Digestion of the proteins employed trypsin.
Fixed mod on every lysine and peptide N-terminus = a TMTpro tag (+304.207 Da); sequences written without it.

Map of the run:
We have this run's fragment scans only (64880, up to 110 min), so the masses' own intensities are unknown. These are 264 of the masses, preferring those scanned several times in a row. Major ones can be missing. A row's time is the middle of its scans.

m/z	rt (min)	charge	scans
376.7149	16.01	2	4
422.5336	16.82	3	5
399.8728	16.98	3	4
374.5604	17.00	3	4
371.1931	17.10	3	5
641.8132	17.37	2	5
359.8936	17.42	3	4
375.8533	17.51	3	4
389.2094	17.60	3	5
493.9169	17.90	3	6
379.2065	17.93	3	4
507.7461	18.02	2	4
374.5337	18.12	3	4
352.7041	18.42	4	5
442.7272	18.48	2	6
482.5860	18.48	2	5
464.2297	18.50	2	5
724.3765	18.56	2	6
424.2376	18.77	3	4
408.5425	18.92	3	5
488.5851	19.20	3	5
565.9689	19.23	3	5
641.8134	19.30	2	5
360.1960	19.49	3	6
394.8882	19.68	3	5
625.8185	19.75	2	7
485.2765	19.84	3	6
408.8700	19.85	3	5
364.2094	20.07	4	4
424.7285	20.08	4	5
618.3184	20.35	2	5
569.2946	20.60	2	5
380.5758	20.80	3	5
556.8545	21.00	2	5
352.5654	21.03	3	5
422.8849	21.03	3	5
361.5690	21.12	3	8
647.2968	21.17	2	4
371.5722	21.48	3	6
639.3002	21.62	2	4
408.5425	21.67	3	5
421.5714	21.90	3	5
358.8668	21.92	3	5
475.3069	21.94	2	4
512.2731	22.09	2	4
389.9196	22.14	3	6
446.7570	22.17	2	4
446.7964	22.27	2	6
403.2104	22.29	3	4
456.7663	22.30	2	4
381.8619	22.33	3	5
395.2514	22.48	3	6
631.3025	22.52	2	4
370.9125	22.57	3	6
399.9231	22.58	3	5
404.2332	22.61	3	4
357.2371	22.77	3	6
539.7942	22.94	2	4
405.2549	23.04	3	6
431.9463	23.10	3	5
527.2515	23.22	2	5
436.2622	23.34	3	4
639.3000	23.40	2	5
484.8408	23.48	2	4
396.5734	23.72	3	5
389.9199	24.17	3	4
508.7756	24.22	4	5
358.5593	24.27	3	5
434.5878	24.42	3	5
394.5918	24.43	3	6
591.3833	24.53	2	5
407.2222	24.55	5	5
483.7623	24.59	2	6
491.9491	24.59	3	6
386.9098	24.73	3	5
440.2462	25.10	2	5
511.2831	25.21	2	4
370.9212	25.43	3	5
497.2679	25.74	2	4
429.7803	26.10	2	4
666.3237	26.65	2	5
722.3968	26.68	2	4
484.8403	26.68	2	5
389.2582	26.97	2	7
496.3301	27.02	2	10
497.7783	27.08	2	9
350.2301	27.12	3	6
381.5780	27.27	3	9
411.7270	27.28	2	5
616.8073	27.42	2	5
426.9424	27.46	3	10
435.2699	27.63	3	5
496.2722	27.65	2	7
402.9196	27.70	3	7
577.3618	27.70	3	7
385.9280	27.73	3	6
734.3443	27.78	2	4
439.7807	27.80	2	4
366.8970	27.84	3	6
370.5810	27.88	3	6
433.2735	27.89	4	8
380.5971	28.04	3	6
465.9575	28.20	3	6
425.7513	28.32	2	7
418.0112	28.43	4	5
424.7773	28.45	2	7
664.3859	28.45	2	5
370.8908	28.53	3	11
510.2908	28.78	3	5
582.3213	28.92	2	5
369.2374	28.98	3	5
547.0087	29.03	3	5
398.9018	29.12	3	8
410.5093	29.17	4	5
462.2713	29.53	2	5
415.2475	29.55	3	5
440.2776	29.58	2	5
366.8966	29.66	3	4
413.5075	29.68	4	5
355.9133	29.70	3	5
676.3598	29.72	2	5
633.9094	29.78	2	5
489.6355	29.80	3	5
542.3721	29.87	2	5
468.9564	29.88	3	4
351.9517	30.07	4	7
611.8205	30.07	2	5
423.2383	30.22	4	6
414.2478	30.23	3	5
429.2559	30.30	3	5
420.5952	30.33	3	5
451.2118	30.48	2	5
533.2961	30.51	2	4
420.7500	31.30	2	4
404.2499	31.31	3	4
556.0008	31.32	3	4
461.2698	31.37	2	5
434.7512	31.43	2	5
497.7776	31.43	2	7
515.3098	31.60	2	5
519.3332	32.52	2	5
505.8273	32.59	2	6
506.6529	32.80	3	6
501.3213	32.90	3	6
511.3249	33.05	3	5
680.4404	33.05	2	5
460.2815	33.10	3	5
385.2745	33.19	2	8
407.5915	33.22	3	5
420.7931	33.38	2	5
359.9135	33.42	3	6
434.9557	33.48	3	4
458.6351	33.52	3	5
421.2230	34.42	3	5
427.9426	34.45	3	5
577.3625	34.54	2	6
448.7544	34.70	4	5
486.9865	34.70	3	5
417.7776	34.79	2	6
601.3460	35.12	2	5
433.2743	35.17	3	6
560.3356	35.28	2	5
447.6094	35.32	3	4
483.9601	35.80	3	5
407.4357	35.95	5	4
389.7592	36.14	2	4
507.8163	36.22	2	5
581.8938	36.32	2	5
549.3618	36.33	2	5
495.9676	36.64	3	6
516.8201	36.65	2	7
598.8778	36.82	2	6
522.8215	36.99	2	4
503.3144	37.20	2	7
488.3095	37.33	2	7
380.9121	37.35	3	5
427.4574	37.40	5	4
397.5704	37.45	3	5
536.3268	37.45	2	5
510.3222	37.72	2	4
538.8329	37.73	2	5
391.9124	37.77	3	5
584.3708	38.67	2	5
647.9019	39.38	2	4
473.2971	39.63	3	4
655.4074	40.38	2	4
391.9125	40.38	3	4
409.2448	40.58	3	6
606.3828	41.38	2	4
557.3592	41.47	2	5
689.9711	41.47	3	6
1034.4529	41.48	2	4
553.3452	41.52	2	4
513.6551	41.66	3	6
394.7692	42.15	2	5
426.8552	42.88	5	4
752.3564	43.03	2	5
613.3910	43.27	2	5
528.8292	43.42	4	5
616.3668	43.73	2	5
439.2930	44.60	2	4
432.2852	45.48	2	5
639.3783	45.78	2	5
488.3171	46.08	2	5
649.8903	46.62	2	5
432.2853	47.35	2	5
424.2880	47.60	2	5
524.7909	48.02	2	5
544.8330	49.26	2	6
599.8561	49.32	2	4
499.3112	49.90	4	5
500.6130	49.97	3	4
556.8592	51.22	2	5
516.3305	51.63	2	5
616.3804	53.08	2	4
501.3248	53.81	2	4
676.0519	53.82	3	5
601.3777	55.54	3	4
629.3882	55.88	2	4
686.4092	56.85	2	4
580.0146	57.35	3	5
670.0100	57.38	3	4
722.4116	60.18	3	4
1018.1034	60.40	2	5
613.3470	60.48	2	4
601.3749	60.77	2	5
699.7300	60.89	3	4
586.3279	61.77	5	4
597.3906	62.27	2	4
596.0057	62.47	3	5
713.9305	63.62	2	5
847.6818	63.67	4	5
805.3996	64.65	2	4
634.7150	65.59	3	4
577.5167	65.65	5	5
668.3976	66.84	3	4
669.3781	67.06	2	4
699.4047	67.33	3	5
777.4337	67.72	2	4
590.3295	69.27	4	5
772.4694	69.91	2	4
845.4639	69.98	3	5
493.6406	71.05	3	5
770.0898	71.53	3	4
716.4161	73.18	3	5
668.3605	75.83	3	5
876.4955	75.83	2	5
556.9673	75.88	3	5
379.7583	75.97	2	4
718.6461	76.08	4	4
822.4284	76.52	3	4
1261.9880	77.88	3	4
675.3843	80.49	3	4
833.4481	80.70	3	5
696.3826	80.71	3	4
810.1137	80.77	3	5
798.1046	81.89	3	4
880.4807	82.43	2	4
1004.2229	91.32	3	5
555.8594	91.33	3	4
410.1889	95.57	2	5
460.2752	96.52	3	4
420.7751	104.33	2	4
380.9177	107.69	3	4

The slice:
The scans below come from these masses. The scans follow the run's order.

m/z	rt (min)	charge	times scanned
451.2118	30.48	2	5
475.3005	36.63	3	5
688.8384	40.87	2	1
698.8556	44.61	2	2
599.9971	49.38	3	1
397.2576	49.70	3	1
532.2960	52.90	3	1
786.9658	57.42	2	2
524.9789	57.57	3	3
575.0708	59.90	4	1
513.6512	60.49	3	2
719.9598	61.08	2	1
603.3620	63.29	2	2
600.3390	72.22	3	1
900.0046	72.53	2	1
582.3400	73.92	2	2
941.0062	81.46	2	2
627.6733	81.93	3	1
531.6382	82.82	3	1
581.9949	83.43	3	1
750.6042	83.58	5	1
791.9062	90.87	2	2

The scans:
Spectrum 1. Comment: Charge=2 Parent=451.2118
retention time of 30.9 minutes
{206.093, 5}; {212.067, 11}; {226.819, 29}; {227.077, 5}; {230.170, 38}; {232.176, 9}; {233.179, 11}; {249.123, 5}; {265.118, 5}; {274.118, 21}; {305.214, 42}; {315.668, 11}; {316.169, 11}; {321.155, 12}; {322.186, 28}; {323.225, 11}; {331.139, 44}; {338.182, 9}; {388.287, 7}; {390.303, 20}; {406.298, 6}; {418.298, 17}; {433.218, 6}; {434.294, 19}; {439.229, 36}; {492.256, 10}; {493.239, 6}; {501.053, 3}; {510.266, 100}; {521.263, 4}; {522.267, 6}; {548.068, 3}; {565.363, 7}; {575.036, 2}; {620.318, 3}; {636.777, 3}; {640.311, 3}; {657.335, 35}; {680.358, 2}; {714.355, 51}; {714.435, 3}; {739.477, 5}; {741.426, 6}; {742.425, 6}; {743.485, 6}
What each peak is: no assignments
Proposed peptides: no reliable match

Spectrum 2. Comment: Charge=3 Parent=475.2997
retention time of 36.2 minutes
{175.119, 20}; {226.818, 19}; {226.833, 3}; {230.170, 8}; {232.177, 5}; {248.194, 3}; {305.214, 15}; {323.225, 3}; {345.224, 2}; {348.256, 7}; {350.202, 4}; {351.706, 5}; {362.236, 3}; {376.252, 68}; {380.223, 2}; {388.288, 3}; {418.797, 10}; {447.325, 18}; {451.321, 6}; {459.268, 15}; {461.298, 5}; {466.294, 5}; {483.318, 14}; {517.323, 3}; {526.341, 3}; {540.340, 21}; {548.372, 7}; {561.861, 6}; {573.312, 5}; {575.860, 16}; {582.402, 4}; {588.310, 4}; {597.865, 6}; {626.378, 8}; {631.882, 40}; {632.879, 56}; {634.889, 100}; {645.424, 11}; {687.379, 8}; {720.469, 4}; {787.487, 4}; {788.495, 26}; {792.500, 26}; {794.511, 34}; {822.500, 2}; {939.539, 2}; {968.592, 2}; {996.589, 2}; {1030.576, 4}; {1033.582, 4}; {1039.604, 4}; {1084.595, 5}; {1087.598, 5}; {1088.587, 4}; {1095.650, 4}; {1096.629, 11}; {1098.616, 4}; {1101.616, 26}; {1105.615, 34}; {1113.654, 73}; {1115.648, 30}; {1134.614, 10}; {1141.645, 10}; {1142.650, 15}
What each peak is: 175.119 -> y1 +R | 345.224 -> y3 +AV | 459.268 -> y4 +N | 588.310 -> y5 +E | 687.379 -> y6 +V | 418.797 -> b2^2 +KV | 483.318 -> b3^2 +E | 540.340 -> b4^2 +N | 575.860 -> b5^2 +A | 305.214 -> cleaved tag
Proposed peptides:
* KVENAVR	0.90

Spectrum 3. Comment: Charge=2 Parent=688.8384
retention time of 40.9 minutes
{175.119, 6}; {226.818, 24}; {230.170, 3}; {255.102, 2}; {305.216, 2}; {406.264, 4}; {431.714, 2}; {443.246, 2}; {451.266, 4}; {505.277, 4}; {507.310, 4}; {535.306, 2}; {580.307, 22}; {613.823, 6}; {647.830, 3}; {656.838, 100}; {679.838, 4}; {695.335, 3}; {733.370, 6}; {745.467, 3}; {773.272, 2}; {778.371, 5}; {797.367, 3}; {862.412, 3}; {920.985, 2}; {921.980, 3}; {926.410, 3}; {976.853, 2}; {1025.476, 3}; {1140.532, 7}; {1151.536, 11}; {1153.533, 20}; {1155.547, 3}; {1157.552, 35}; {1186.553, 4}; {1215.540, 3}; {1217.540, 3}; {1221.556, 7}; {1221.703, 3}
What each peak is: 175.119 -> y1 +R | 451.266 -> y3 +YI | 580.307 -> y4 +E | 695.335 -> y5 +D | 406.264 -> b1 +T | 535.306 -> b2 +E | 797.367 -> b4 +M(ox)D | 926.410 -> b5 +E | 778.371 -> y6-64 | 733.370 -> b4-64 | 862.412 -> b5-64 | 1025.476 -> b6-64 | 507.310 -> a2 | 656.838 -> p-64^2 | 679.838 -> p-18^2 | 305.216 -> cleaved tag
Proposed peptides:
* TEM(ox)DEYIR	0.99

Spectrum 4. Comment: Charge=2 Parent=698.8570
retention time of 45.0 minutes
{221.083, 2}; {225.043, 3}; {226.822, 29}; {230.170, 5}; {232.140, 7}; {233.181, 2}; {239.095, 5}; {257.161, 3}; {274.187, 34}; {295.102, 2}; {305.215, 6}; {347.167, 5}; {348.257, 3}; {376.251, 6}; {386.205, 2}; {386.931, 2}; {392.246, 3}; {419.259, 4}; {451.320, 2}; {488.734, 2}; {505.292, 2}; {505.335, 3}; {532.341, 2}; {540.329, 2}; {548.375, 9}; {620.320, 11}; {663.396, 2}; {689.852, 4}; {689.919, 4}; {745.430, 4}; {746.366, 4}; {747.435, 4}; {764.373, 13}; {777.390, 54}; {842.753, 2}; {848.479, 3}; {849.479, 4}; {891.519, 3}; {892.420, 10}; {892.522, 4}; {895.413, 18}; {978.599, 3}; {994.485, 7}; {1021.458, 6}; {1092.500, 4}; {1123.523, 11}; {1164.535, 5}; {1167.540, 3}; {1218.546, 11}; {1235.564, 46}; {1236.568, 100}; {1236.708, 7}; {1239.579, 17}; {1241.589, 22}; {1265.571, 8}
What each peak is: 274.187 -> y2 +VR | 777.390 -> y7 | 892.420 -> y8 +D | 1021.458 -> y9 +E | 376.251 -> b1 +A | 505.292 -> b2 +E | 620.320 -> b3 +D | 764.373 -> b5 +GS | 895.413 -> b6 +M | 994.485 -> b7 +V | 1123.523 -> b8 +E | 257.161 -> y2-17 | 386.205 -> y3-17 | 746.366 -> b5-18 | 348.257 -> a1 | 689.852 -> p-18^2 | 305.215 -> cleaved tag
Proposed peptides:
* AEDGSMVEVR	0.99

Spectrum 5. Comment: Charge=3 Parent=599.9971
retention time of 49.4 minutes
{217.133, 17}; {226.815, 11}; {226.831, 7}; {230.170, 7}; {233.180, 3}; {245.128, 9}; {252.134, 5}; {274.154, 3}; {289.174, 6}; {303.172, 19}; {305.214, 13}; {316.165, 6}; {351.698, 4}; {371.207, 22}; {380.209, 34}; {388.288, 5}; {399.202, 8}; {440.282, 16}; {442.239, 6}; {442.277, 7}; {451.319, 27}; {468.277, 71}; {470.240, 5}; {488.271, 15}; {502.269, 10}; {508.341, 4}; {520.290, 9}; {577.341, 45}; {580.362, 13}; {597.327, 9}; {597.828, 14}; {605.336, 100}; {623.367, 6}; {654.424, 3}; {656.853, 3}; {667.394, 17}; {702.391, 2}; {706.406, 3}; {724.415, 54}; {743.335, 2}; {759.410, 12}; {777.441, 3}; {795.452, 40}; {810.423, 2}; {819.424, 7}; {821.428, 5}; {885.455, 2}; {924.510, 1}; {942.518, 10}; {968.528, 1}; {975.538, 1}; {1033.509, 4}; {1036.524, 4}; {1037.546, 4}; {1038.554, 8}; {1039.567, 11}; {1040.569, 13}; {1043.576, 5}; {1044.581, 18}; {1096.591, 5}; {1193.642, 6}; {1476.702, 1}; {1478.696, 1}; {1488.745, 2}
What each peak is: 451.319 -> y1 +K | 580.362 -> y2 +E | 667.394 -> y3 +S | 724.415 -> y4 +G | 795.452 -> y5 +A | 942.518 -> y6 +F | 1039.567 -> y7 +P | 520.290 -> y7^2 | 1096.591 -> y8 +G | 1193.642 -> y9 +P | 597.327 -> y9^2 | 468.277 -> b1 +Y | 605.336 -> b2 +H | 303.172 -> b2^2 | 702.391 -> b3 +P | 351.698 -> b3^2 | 759.410 -> b4 +G | 380.209 -> b4^2 | 502.269 -> b6^2 +PF | 706.406 -> y4-18 | 777.441 -> y5-18 | 924.510 -> y6-18 | 656.853 -> y10-18^2 | 371.207 -> b4-18^2 | 440.282 -> a1 | 577.341 -> a2 | 217.133 -> int(PF-28) | 245.128 -> int(PF) | 252.134 -> int(PGP) | 316.165 -> int(PFA) | 399.202 -> int(PGPF) | 470.240 -> int(PGPFA) | 305.214 -> cleaved tag | 1040.569 -> y7 M+1
Proposed peptides:
* YHPGPFAGSEK	0.99

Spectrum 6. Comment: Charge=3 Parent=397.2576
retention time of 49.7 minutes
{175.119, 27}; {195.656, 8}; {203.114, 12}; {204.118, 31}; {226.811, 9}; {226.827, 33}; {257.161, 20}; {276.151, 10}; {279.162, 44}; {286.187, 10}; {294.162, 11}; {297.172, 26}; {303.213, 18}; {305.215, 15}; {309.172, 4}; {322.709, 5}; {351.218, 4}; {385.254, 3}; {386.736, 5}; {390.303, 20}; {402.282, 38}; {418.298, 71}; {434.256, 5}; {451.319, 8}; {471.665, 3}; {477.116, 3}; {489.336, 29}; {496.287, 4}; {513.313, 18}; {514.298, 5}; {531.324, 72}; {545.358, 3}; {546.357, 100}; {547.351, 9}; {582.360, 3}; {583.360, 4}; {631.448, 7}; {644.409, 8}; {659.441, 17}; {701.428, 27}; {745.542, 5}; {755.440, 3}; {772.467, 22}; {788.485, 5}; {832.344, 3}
What each peak is: no assignments
Proposed peptides: none found

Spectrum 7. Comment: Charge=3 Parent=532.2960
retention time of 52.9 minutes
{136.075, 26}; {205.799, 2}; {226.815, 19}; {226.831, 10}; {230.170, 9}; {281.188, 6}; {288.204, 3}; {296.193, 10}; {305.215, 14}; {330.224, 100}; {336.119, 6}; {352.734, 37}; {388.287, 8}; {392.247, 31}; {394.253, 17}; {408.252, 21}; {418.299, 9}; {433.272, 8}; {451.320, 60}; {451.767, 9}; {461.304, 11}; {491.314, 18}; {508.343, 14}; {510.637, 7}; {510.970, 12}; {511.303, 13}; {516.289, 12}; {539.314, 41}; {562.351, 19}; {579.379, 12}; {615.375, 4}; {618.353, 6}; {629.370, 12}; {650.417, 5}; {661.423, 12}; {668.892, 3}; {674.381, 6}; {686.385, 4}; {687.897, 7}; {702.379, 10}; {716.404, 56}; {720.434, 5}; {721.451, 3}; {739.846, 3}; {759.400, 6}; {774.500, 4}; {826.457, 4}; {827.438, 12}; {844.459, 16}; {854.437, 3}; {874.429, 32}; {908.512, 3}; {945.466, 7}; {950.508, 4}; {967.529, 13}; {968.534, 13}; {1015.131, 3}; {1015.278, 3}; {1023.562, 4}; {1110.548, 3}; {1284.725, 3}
What each peak is: 451.320 -> y1 +K | 579.379 -> y2 +Q | 650.417 -> y3 +A | 721.451 -> y4 +A | 392.247 -> b1 +S | 539.314 -> b2 +F | 702.379 -> b3 +Y | 759.400 -> b4 +G | 874.429 -> b5 +D | 945.466 -> b6 +A | 562.351 -> y2-17 | 674.381 -> a3 | 336.119 -> int(YGD) | 136.075 -> immonium Y | 305.215 -> cleaved tag
Proposed peptides:
* SFYGDAAQK	0.99

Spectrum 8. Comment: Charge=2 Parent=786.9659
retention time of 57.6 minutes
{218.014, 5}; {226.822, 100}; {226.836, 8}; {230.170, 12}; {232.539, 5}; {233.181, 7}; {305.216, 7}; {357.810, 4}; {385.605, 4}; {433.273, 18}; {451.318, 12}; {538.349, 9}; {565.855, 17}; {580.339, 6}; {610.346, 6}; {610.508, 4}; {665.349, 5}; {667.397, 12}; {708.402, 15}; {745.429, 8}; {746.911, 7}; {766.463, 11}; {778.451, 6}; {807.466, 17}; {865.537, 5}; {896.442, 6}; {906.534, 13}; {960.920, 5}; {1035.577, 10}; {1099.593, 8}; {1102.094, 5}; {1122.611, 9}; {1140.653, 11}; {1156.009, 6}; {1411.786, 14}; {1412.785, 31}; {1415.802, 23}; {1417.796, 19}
What each peak is: 451.318 -> y1 +K | 538.349 -> y2 +S | 667.397 -> y3 +E | 766.463 -> y4 +V | 865.537 -> y5 +V | 1140.653 -> y7 +FQ | 433.273 -> b1 +Q | 580.339 -> b2 +F | 708.402 -> b3 +Q | 807.466 -> b4 +V | 906.534 -> b5 +V | 1035.577 -> b6 +E | 1122.611 -> b7 +S | 778.451 -> p-17^2 | 305.216 -> cleaved tag
Proposed peptides:
* QFQVVESK	0.99

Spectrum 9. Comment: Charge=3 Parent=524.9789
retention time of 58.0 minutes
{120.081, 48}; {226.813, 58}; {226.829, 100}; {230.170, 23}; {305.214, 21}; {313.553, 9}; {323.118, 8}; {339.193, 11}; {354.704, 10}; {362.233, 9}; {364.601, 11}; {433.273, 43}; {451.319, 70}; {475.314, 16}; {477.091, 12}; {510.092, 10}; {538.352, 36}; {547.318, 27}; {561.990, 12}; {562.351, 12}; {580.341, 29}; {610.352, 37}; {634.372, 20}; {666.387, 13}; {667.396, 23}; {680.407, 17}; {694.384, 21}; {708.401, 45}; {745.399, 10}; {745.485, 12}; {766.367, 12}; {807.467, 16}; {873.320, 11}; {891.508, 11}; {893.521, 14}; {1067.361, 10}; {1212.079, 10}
Same neutral mass as scan 8, at another charge and at about the same time. The peaks in common include that scan's b1, b2, b3, b4, y1, y2 and y3.
What each peak is: 451.319 -> y1 +K | 538.352 -> y2 +S | 667.396 -> y3 +E | 433.273 -> b1 +Q | 580.341 -> b2 +F | 708.401 -> b3 +Q | 807.467 -> b4 +V | 680.407 -> a3 | 120.081 -> immonium F | 305.214 -> cleaved tag
Proposed peptides:
* QFQVVESK	0.99

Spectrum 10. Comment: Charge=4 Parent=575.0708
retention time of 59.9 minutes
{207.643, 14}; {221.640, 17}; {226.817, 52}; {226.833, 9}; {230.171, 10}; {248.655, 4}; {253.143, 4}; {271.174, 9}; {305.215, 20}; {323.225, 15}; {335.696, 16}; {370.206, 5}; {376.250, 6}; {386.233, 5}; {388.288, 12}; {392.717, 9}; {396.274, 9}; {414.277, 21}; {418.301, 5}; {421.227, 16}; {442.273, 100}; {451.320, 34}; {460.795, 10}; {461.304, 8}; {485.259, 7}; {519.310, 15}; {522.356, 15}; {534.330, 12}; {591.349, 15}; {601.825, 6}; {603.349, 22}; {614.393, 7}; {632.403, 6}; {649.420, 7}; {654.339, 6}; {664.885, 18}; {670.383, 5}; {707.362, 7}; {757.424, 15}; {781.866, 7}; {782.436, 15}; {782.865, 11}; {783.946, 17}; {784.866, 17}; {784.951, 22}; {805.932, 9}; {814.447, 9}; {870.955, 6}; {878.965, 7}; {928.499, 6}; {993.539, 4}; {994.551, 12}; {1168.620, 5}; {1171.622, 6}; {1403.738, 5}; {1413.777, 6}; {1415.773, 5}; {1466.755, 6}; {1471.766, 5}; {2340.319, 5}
What each peak is: 396.274 -> y4^2 | 460.795 -> y5^2 +E | 534.330 -> y6^2 +F | 591.349 -> y7^2 +N | 664.885 -> y8^2 +F | 757.424 -> y10^2 +GQ | 814.447 -> y11^2 +N | 878.965 -> y12^2 +E | 928.499 -> y13^2 +V | 442.273 -> b1 +H | 221.640 -> b1^2 | 271.174 -> b2^2 +V | 670.383 -> b3 +E | 335.696 -> b3^2 | 392.717 -> b4^2 +N | 421.227 -> b5^2 +G | 485.259 -> b6^2 +Q | 805.932 -> y11-17^2 | 414.277 -> a1 | 305.215 -> cleaved tag
Proposed peptides:
* HVENGQFNFEKLAR	0.99

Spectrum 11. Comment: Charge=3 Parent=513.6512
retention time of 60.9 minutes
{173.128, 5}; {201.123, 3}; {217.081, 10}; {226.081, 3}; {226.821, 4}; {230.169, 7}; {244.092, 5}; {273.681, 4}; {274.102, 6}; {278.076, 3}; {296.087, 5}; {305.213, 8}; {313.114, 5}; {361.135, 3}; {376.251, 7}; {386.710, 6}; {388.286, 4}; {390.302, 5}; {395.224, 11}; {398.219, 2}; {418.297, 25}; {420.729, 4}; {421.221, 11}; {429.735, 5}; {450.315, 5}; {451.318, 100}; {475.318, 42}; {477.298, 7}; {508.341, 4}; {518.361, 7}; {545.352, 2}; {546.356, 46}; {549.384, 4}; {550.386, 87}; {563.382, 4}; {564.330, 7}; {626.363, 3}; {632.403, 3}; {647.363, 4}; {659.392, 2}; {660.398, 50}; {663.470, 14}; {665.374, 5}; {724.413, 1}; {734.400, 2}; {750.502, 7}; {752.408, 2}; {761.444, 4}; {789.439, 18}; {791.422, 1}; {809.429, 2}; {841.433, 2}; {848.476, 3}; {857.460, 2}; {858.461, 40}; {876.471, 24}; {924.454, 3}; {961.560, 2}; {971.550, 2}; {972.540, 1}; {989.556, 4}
What each peak is: 451.318 -> y1 +K | 550.386 -> y2 +V | 663.470 -> y3 +L | 750.502 -> y4 +S | 418.297 -> b1 +L | 475.318 -> b2 +G | 546.356 -> b3 +A | 660.398 -> b4 +N | 789.439 -> b5 +E | 876.471 -> b6 +S | 989.556 -> b7 +L | 858.461 -> b6-18 | 971.550 -> b7-18 | 390.302 -> a1 | 518.361 -> a3 | 632.403 -> a4 | 761.444 -> a5 | 848.476 -> a6 | 961.560 -> a7 | 173.128 -> int(SL-28) | 201.123 -> int(SL) | 217.081 -> int(ES) | 226.081 -> int(NE-18) | 244.092 -> int(NE) | 305.213 -> cleaved tag
Proposed peptides:
* LGANESLVK	0.99

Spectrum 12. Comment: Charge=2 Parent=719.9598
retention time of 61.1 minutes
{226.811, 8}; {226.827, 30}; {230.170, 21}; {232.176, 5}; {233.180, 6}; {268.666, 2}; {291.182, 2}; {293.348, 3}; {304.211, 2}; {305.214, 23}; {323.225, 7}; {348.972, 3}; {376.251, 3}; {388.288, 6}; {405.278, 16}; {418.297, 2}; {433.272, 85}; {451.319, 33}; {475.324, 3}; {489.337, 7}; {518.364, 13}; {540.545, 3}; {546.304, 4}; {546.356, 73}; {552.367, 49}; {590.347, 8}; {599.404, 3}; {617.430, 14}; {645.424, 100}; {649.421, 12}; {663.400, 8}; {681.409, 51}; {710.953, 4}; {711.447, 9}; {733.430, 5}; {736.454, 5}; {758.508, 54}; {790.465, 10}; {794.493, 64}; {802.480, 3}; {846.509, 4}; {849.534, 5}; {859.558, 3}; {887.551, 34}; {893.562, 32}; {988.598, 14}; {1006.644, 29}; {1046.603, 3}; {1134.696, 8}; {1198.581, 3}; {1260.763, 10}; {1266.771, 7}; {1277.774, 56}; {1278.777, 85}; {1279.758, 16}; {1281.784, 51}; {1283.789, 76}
What each peak is: 451.319 -> y1 +K | 552.367 -> y2 +T | 681.409 -> y3 +E | 794.493 -> y4 +I | 893.562 -> y5 +V | 1006.644 -> y6 +L | 433.272 -> b1 +Q | 546.356 -> b2 +L | 645.424 -> b3 +V | 758.508 -> b4 +I | 887.551 -> b5 +E | 988.598 -> b6 +T | 663.400 -> y3-18 | 405.278 -> a1 | 518.364 -> a2 | 617.430 -> a3 | 859.558 -> a5 | 710.953 -> p-18^2 | 711.447 -> p-17^2 | 305.214 -> cleaved tag
Proposed peptides:
* QLVIETK	0.99
Further peaks fit a co-eluting peptide: GLDLSPTK (2+, m/z 719.94): 590.347 -> b3 | 649.421 -> y3 | 736.454 -> y4 | 790.465 -> b5 | 849.534 -> y5

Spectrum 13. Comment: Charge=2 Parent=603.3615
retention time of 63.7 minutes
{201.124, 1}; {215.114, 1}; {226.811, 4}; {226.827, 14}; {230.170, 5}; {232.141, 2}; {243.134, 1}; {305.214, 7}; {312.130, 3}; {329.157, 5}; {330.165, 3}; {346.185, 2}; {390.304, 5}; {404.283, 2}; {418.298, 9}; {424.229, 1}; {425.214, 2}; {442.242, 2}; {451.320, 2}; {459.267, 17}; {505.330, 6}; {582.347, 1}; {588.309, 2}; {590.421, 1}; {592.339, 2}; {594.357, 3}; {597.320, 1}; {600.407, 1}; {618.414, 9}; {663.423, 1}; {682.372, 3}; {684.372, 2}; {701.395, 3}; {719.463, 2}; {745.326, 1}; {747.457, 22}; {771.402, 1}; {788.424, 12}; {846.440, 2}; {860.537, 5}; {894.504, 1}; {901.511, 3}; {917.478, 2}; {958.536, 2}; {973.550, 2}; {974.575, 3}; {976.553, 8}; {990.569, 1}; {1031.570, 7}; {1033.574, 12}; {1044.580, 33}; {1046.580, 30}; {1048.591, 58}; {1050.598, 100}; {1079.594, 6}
What each peak is: 232.141 -> y2 +GR | 346.185 -> y3 +N | 459.267 -> y4 +L | 588.309 -> y5 +E | 701.395 -> y6 +L | 788.424 -> y7 +S | 418.298 -> b1 +L | 505.330 -> b2 +S | 618.414 -> b3 +L | 747.457 -> b4 +E | 860.537 -> b5 +L | 974.575 -> b6 +N | 215.114 -> y2-17 | 329.157 -> y3-17 | 442.242 -> y4-17 | 684.372 -> y6-17 | 771.402 -> y7-17 | 600.407 -> b3-18 | 390.304 -> a1 | 590.421 -> a3 | 719.463 -> a4 | 594.357 -> p-18^2 | 330.165 -> int(SLE) | 305.214 -> cleaved tag
Proposed peptides:
* LSLELNGR	0.99

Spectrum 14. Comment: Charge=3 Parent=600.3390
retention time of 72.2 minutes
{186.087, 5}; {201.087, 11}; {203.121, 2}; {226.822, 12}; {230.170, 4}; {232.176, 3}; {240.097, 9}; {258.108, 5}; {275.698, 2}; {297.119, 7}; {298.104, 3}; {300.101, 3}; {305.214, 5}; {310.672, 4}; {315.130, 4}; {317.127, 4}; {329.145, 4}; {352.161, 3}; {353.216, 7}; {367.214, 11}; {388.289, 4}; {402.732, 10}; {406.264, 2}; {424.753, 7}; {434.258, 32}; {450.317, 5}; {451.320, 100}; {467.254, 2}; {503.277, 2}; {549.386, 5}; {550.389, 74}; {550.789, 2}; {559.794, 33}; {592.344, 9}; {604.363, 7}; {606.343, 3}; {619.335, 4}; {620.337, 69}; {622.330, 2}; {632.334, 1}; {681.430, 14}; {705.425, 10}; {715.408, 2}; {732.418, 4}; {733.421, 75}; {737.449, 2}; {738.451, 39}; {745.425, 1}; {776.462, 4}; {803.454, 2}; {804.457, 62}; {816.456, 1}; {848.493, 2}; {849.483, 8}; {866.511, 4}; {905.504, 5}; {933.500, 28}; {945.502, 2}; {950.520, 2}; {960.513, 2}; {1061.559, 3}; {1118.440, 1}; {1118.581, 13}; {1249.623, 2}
What each peak is: 451.320 -> y1 +K | 550.389 -> y2 +V | 275.698 -> y2^2 | 681.430 -> y3 +M | 738.451 -> y4 +G | 866.511 -> y5 +Q | 434.258 -> b1 +E | 620.337 -> b2 +W | 733.421 -> b3 +L | 804.457 -> b4 +A | 933.500 -> b5 +E | 1061.559 -> b6 +Q | 1118.581 -> b7 +G | 1249.623 -> b8 +M | 849.483 -> y5-17 | 715.408 -> b3-18 | 406.264 -> a1 | 592.344 -> a2 | 705.425 -> a3 | 776.462 -> a4 | 905.504 -> a5 | 186.087 -> int(QG) | 201.087 -> int(AE) | 240.097 -> int(EQ-18) | 258.108 -> int(EQ) | 297.119 -> int(EQG-18) | 315.130 -> int(EQG) | 317.127 -> int(QGM) | 329.145 -> int(AEQ) | 305.214 -> cleaved tag
Proposed peptides:
* EWLAEQGMVK	0.99

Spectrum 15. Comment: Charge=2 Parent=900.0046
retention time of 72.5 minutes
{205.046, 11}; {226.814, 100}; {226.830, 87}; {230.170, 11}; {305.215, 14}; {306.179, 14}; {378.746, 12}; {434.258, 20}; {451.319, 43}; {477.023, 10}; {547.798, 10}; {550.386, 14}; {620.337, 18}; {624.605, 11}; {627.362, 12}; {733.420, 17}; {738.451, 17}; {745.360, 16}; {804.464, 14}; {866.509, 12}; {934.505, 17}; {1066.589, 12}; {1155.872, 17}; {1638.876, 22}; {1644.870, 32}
Same neutral mass as scan 14, in a different charge state and at about the same time. Shared peaks include that scan's b1, b2, b3, b4, y1, y2, y4 and y5.
What each peak is: 451.319 -> y1 +K | 550.386 -> y2 +V | 738.451 -> y4 +GM | 866.509 -> y5 +Q | 1066.589 -> y7 +AE | 434.258 -> b1 +E | 620.337 -> b2 +W | 733.420 -> b3 +L | 804.464 -> b4 +A | 305.215 -> cleaved tag
Proposed peptides:
* EWLAEQGMVK	0.99

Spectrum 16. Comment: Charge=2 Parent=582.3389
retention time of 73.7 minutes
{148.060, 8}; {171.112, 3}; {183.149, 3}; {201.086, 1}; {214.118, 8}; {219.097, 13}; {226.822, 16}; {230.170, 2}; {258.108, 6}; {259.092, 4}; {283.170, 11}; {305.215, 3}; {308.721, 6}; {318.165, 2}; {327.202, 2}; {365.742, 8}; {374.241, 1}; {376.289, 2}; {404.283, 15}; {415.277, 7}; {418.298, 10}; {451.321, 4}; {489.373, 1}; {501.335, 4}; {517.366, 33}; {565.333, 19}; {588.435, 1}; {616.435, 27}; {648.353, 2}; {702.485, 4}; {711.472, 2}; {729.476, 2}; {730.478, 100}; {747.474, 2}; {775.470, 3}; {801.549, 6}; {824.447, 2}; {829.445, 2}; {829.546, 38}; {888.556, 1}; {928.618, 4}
What each peak is: 148.060 -> y1 +E | 418.298 -> b1 +L | 565.333 -> b2 +M(ox) | 775.470 -> b4 +PL | 888.556 -> b5 +L | 258.108 -> y2-18 | 259.092 -> y2-17 | 501.335 -> b2-64 | 711.472 -> b4-64 | 747.474 -> a4 | 305.215 -> cleaved tag
Proposed peptides:
* LM(ox)PLLQE	0.90

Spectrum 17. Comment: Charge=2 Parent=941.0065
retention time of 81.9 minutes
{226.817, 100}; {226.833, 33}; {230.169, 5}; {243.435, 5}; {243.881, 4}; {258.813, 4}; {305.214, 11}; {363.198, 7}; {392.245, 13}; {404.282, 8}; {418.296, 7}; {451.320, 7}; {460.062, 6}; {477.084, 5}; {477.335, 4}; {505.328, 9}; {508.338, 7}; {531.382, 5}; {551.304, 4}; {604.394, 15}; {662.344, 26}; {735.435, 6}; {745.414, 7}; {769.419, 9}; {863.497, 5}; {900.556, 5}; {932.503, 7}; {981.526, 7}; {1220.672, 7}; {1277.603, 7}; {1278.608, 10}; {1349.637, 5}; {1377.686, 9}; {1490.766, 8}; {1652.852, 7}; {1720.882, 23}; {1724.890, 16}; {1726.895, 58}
What each peak is: 363.198 -> y3 +STR | 662.344 -> y6 +VAE | 1277.603 -> y11 | 392.245 -> b1 +S | 505.328 -> b2 +I | 604.394 -> b3 +V | 735.435 -> b4 +M | 863.497 -> b5 +Q | 477.335 -> a2 | 305.214 -> cleaved tag | 1278.608 -> y11 M+1
Proposed peptides:
* SIVMQLQDVAESTR	0.99

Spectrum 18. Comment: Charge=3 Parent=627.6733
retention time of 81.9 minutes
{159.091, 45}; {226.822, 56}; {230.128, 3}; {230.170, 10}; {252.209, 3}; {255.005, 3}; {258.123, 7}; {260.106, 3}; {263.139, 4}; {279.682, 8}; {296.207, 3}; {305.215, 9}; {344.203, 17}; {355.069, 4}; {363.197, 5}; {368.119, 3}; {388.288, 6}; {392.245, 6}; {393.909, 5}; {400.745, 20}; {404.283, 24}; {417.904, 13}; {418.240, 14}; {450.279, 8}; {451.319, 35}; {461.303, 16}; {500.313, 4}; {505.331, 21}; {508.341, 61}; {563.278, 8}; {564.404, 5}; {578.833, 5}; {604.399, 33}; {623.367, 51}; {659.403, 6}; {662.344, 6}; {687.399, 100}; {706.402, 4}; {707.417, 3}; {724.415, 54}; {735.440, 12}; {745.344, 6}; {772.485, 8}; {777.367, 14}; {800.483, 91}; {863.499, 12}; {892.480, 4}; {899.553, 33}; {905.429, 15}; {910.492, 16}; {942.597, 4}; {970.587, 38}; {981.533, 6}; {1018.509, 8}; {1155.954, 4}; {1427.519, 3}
The same neutral mass as scan 17, at another charge and at about the same time. Shared peaks include that scan's b1, b2, b3, b4, b5, y3 and y6.
What each peak is: 363.197 -> y3 +STR | 563.278 -> y5 +AE | 662.344 -> y6 +V | 777.367 -> y7 +D | 905.429 -> y8 +Q | 1018.509 -> y9 +L | 392.245 -> b1 +S | 505.331 -> b2 +I | 604.399 -> b3 +V | 735.440 -> b4 +M | 863.499 -> b5 +Q | 305.215 -> cleaved tag
Proposed peptides:
* SIVMQLQDVAESTR	0.90
Further peaks fit a co-eluting peptide: VGPELVAWTDGK (3+, m/z 627.36): 451.319 -> y1 | 461.303 -> b2 | 508.341 -> y2 | 623.367 -> y3 | 687.399 -> b4 | 724.415 -> y4 | 800.483 -> b5 | 899.553 -> b6 | 910.492 -> y5 | 970.587 -> b7 | 981.533 -> y6

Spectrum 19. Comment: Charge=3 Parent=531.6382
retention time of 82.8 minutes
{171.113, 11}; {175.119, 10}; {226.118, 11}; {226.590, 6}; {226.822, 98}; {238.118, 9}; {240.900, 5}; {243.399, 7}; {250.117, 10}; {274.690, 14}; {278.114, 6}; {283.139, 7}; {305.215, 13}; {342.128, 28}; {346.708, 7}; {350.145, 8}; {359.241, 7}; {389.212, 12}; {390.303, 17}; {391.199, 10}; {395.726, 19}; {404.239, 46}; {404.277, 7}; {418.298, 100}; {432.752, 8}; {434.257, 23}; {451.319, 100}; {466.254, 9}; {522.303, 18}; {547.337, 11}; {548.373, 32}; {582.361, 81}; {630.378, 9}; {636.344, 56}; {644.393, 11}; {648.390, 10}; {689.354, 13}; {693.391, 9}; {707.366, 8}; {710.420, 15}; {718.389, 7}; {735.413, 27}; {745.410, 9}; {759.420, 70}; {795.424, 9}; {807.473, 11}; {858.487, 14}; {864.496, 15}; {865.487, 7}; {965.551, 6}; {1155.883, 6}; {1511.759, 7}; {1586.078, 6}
What each peak is: 175.119 -> y1 +R | 359.241 -> y3 +IA | 522.303 -> y4 +Y | 636.344 -> y5 +N | 735.413 -> y6 +V | 418.298 -> b1 +L | 644.393 -> b3 +PE | 759.420 -> b4 +D | 858.487 -> b5 +V | 718.389 -> y6-17 | 466.254 -> y8-18^2 | 390.303 -> a1 | 342.128 -> int(PED) | 391.199 -> int(NYI) | 305.215 -> cleaved tag
Proposed peptides:
* LPEDVVNYIAR	0.99

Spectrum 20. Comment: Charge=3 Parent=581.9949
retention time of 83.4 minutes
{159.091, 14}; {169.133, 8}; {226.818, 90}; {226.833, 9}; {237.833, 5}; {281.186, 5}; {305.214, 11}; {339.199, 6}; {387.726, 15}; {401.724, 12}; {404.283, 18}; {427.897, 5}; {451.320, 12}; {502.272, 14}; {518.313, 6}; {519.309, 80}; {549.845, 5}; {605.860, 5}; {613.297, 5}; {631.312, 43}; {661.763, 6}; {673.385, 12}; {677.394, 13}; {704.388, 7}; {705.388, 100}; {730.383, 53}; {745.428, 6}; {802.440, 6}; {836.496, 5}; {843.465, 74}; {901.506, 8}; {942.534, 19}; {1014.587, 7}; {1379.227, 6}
What each peak is: 502.272 -> y4 | 631.312 -> y5 +E | 730.383 -> y6 +V | 843.465 -> y7 +L | 942.534 -> y8 +V | 404.283 -> b1 +V | 519.309 -> b2 +D | 705.388 -> b3 +W | 802.440 -> b4 +P | 901.506 -> b5 +V | 1014.587 -> b6 +L | 613.297 -> y5-18 | 677.394 -> a3 | 159.091 -> immonium W | 305.214 -> cleaved tag
Proposed peptides:
* VDWPVLVENVNR	0.99

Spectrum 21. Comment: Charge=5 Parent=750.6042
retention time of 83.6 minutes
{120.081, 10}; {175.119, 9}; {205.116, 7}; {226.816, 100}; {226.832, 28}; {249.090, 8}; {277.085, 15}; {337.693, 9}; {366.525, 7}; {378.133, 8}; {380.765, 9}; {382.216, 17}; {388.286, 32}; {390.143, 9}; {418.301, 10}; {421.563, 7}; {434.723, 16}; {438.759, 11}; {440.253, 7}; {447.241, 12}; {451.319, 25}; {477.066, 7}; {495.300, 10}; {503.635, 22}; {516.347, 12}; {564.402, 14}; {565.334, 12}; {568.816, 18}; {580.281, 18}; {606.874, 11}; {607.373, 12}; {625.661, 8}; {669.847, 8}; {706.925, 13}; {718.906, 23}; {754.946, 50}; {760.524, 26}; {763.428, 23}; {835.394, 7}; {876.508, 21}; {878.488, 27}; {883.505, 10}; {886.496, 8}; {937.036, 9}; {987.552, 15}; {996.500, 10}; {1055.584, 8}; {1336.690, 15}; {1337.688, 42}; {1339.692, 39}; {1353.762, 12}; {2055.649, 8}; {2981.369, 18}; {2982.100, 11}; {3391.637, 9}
What each peak is: 451.319 -> y1 +K | 606.874 -> y5^2 | 754.946 -> y8^2 +PAQ | 503.635 -> y8^3 | 883.505 -> y11^2 +DAA | 763.428 -> b5 | 876.508 -> b6 +L | 607.373 -> a3 | 120.081 -> immonium F
Proposed peptides:
* TQTGALIM(ox)IFDSADGAADAAPAQAEEKK	0.60

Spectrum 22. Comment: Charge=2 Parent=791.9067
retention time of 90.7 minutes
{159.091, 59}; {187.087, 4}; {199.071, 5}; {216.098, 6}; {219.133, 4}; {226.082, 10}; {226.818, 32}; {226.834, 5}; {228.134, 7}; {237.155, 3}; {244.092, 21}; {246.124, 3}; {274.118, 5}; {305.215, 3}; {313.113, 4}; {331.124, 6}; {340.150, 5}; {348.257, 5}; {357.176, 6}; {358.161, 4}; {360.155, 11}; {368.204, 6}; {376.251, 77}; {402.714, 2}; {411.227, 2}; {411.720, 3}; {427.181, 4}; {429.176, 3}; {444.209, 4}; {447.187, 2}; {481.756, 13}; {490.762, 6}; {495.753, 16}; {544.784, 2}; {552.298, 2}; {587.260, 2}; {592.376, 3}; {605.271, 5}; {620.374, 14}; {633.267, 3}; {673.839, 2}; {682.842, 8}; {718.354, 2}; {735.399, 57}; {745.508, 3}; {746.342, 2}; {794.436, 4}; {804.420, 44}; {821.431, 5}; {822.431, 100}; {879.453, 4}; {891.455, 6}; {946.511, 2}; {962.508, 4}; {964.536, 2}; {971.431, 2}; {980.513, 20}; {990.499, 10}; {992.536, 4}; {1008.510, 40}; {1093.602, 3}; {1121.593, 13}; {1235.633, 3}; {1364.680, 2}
What each peak is: 219.133 -> y2 +SL | 376.251 -> b1 +A | 620.374 -> b3 +PF | 735.399 -> b4 +D | 822.431 -> b5 +S | 1008.510 -> b6 +W | 1121.593 -> b7 +L | 1235.633 -> b8 +N | 1364.680 -> b9 +E | 444.209 -> y4-18 | 804.420 -> b5-18 | 990.499 -> b6-18 | 348.257 -> a1 | 592.376 -> a3 | 794.436 -> a5 | 980.513 -> a6 | 1093.602 -> a7 | 216.098 -> int(NE-28) | 226.082 -> int(NE-18) | 228.134 -> int(LN) | 244.092 -> int(NE) | 246.124 -> int(SW-28) | 274.118 -> int(SW) | 313.113 -> int(NES-18) | 331.124 -> int(NES) | 357.176 -> int(LNE) | 360.155 -> int(PFD) | 447.187 -> int(PFDS) | 633.267 -> int(PFDSW) | 159.091 -> immonium W | 305.215 -> cleaved tag
Proposed peptides:
* APFDSWLNESL	0.99

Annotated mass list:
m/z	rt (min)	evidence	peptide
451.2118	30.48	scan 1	not assigned
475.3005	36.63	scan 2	KVENAVR
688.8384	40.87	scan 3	TEM(ox)DEYIR
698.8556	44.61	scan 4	AEDGSMVEVR
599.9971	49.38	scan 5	YHPGPFAGSEK
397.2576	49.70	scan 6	not assigned
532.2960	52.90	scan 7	SFYGDAAQK
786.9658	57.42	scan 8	QFQVVESK
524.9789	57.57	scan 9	QFQVVESK
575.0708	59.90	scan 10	HVENGQFNFEKLAR
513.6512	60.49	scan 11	LGANESLVK
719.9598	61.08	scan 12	QLVIETK
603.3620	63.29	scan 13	LSLELNGR
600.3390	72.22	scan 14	EWLAEQGMVK
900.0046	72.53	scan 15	EWLAEQGMVK
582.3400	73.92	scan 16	LM(ox)PLLQE
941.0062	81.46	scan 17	SIVMQLQDVAESTR
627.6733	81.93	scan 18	SIVMQLQDVAESTR
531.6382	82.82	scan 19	LPEDVVNYIAR
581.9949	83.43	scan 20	VDWPVLVENVNR
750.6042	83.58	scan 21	TQTGALIM(ox)IFDSADGAADAAPAQAEEKK (uncertain)
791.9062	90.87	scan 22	APFDSWLNESL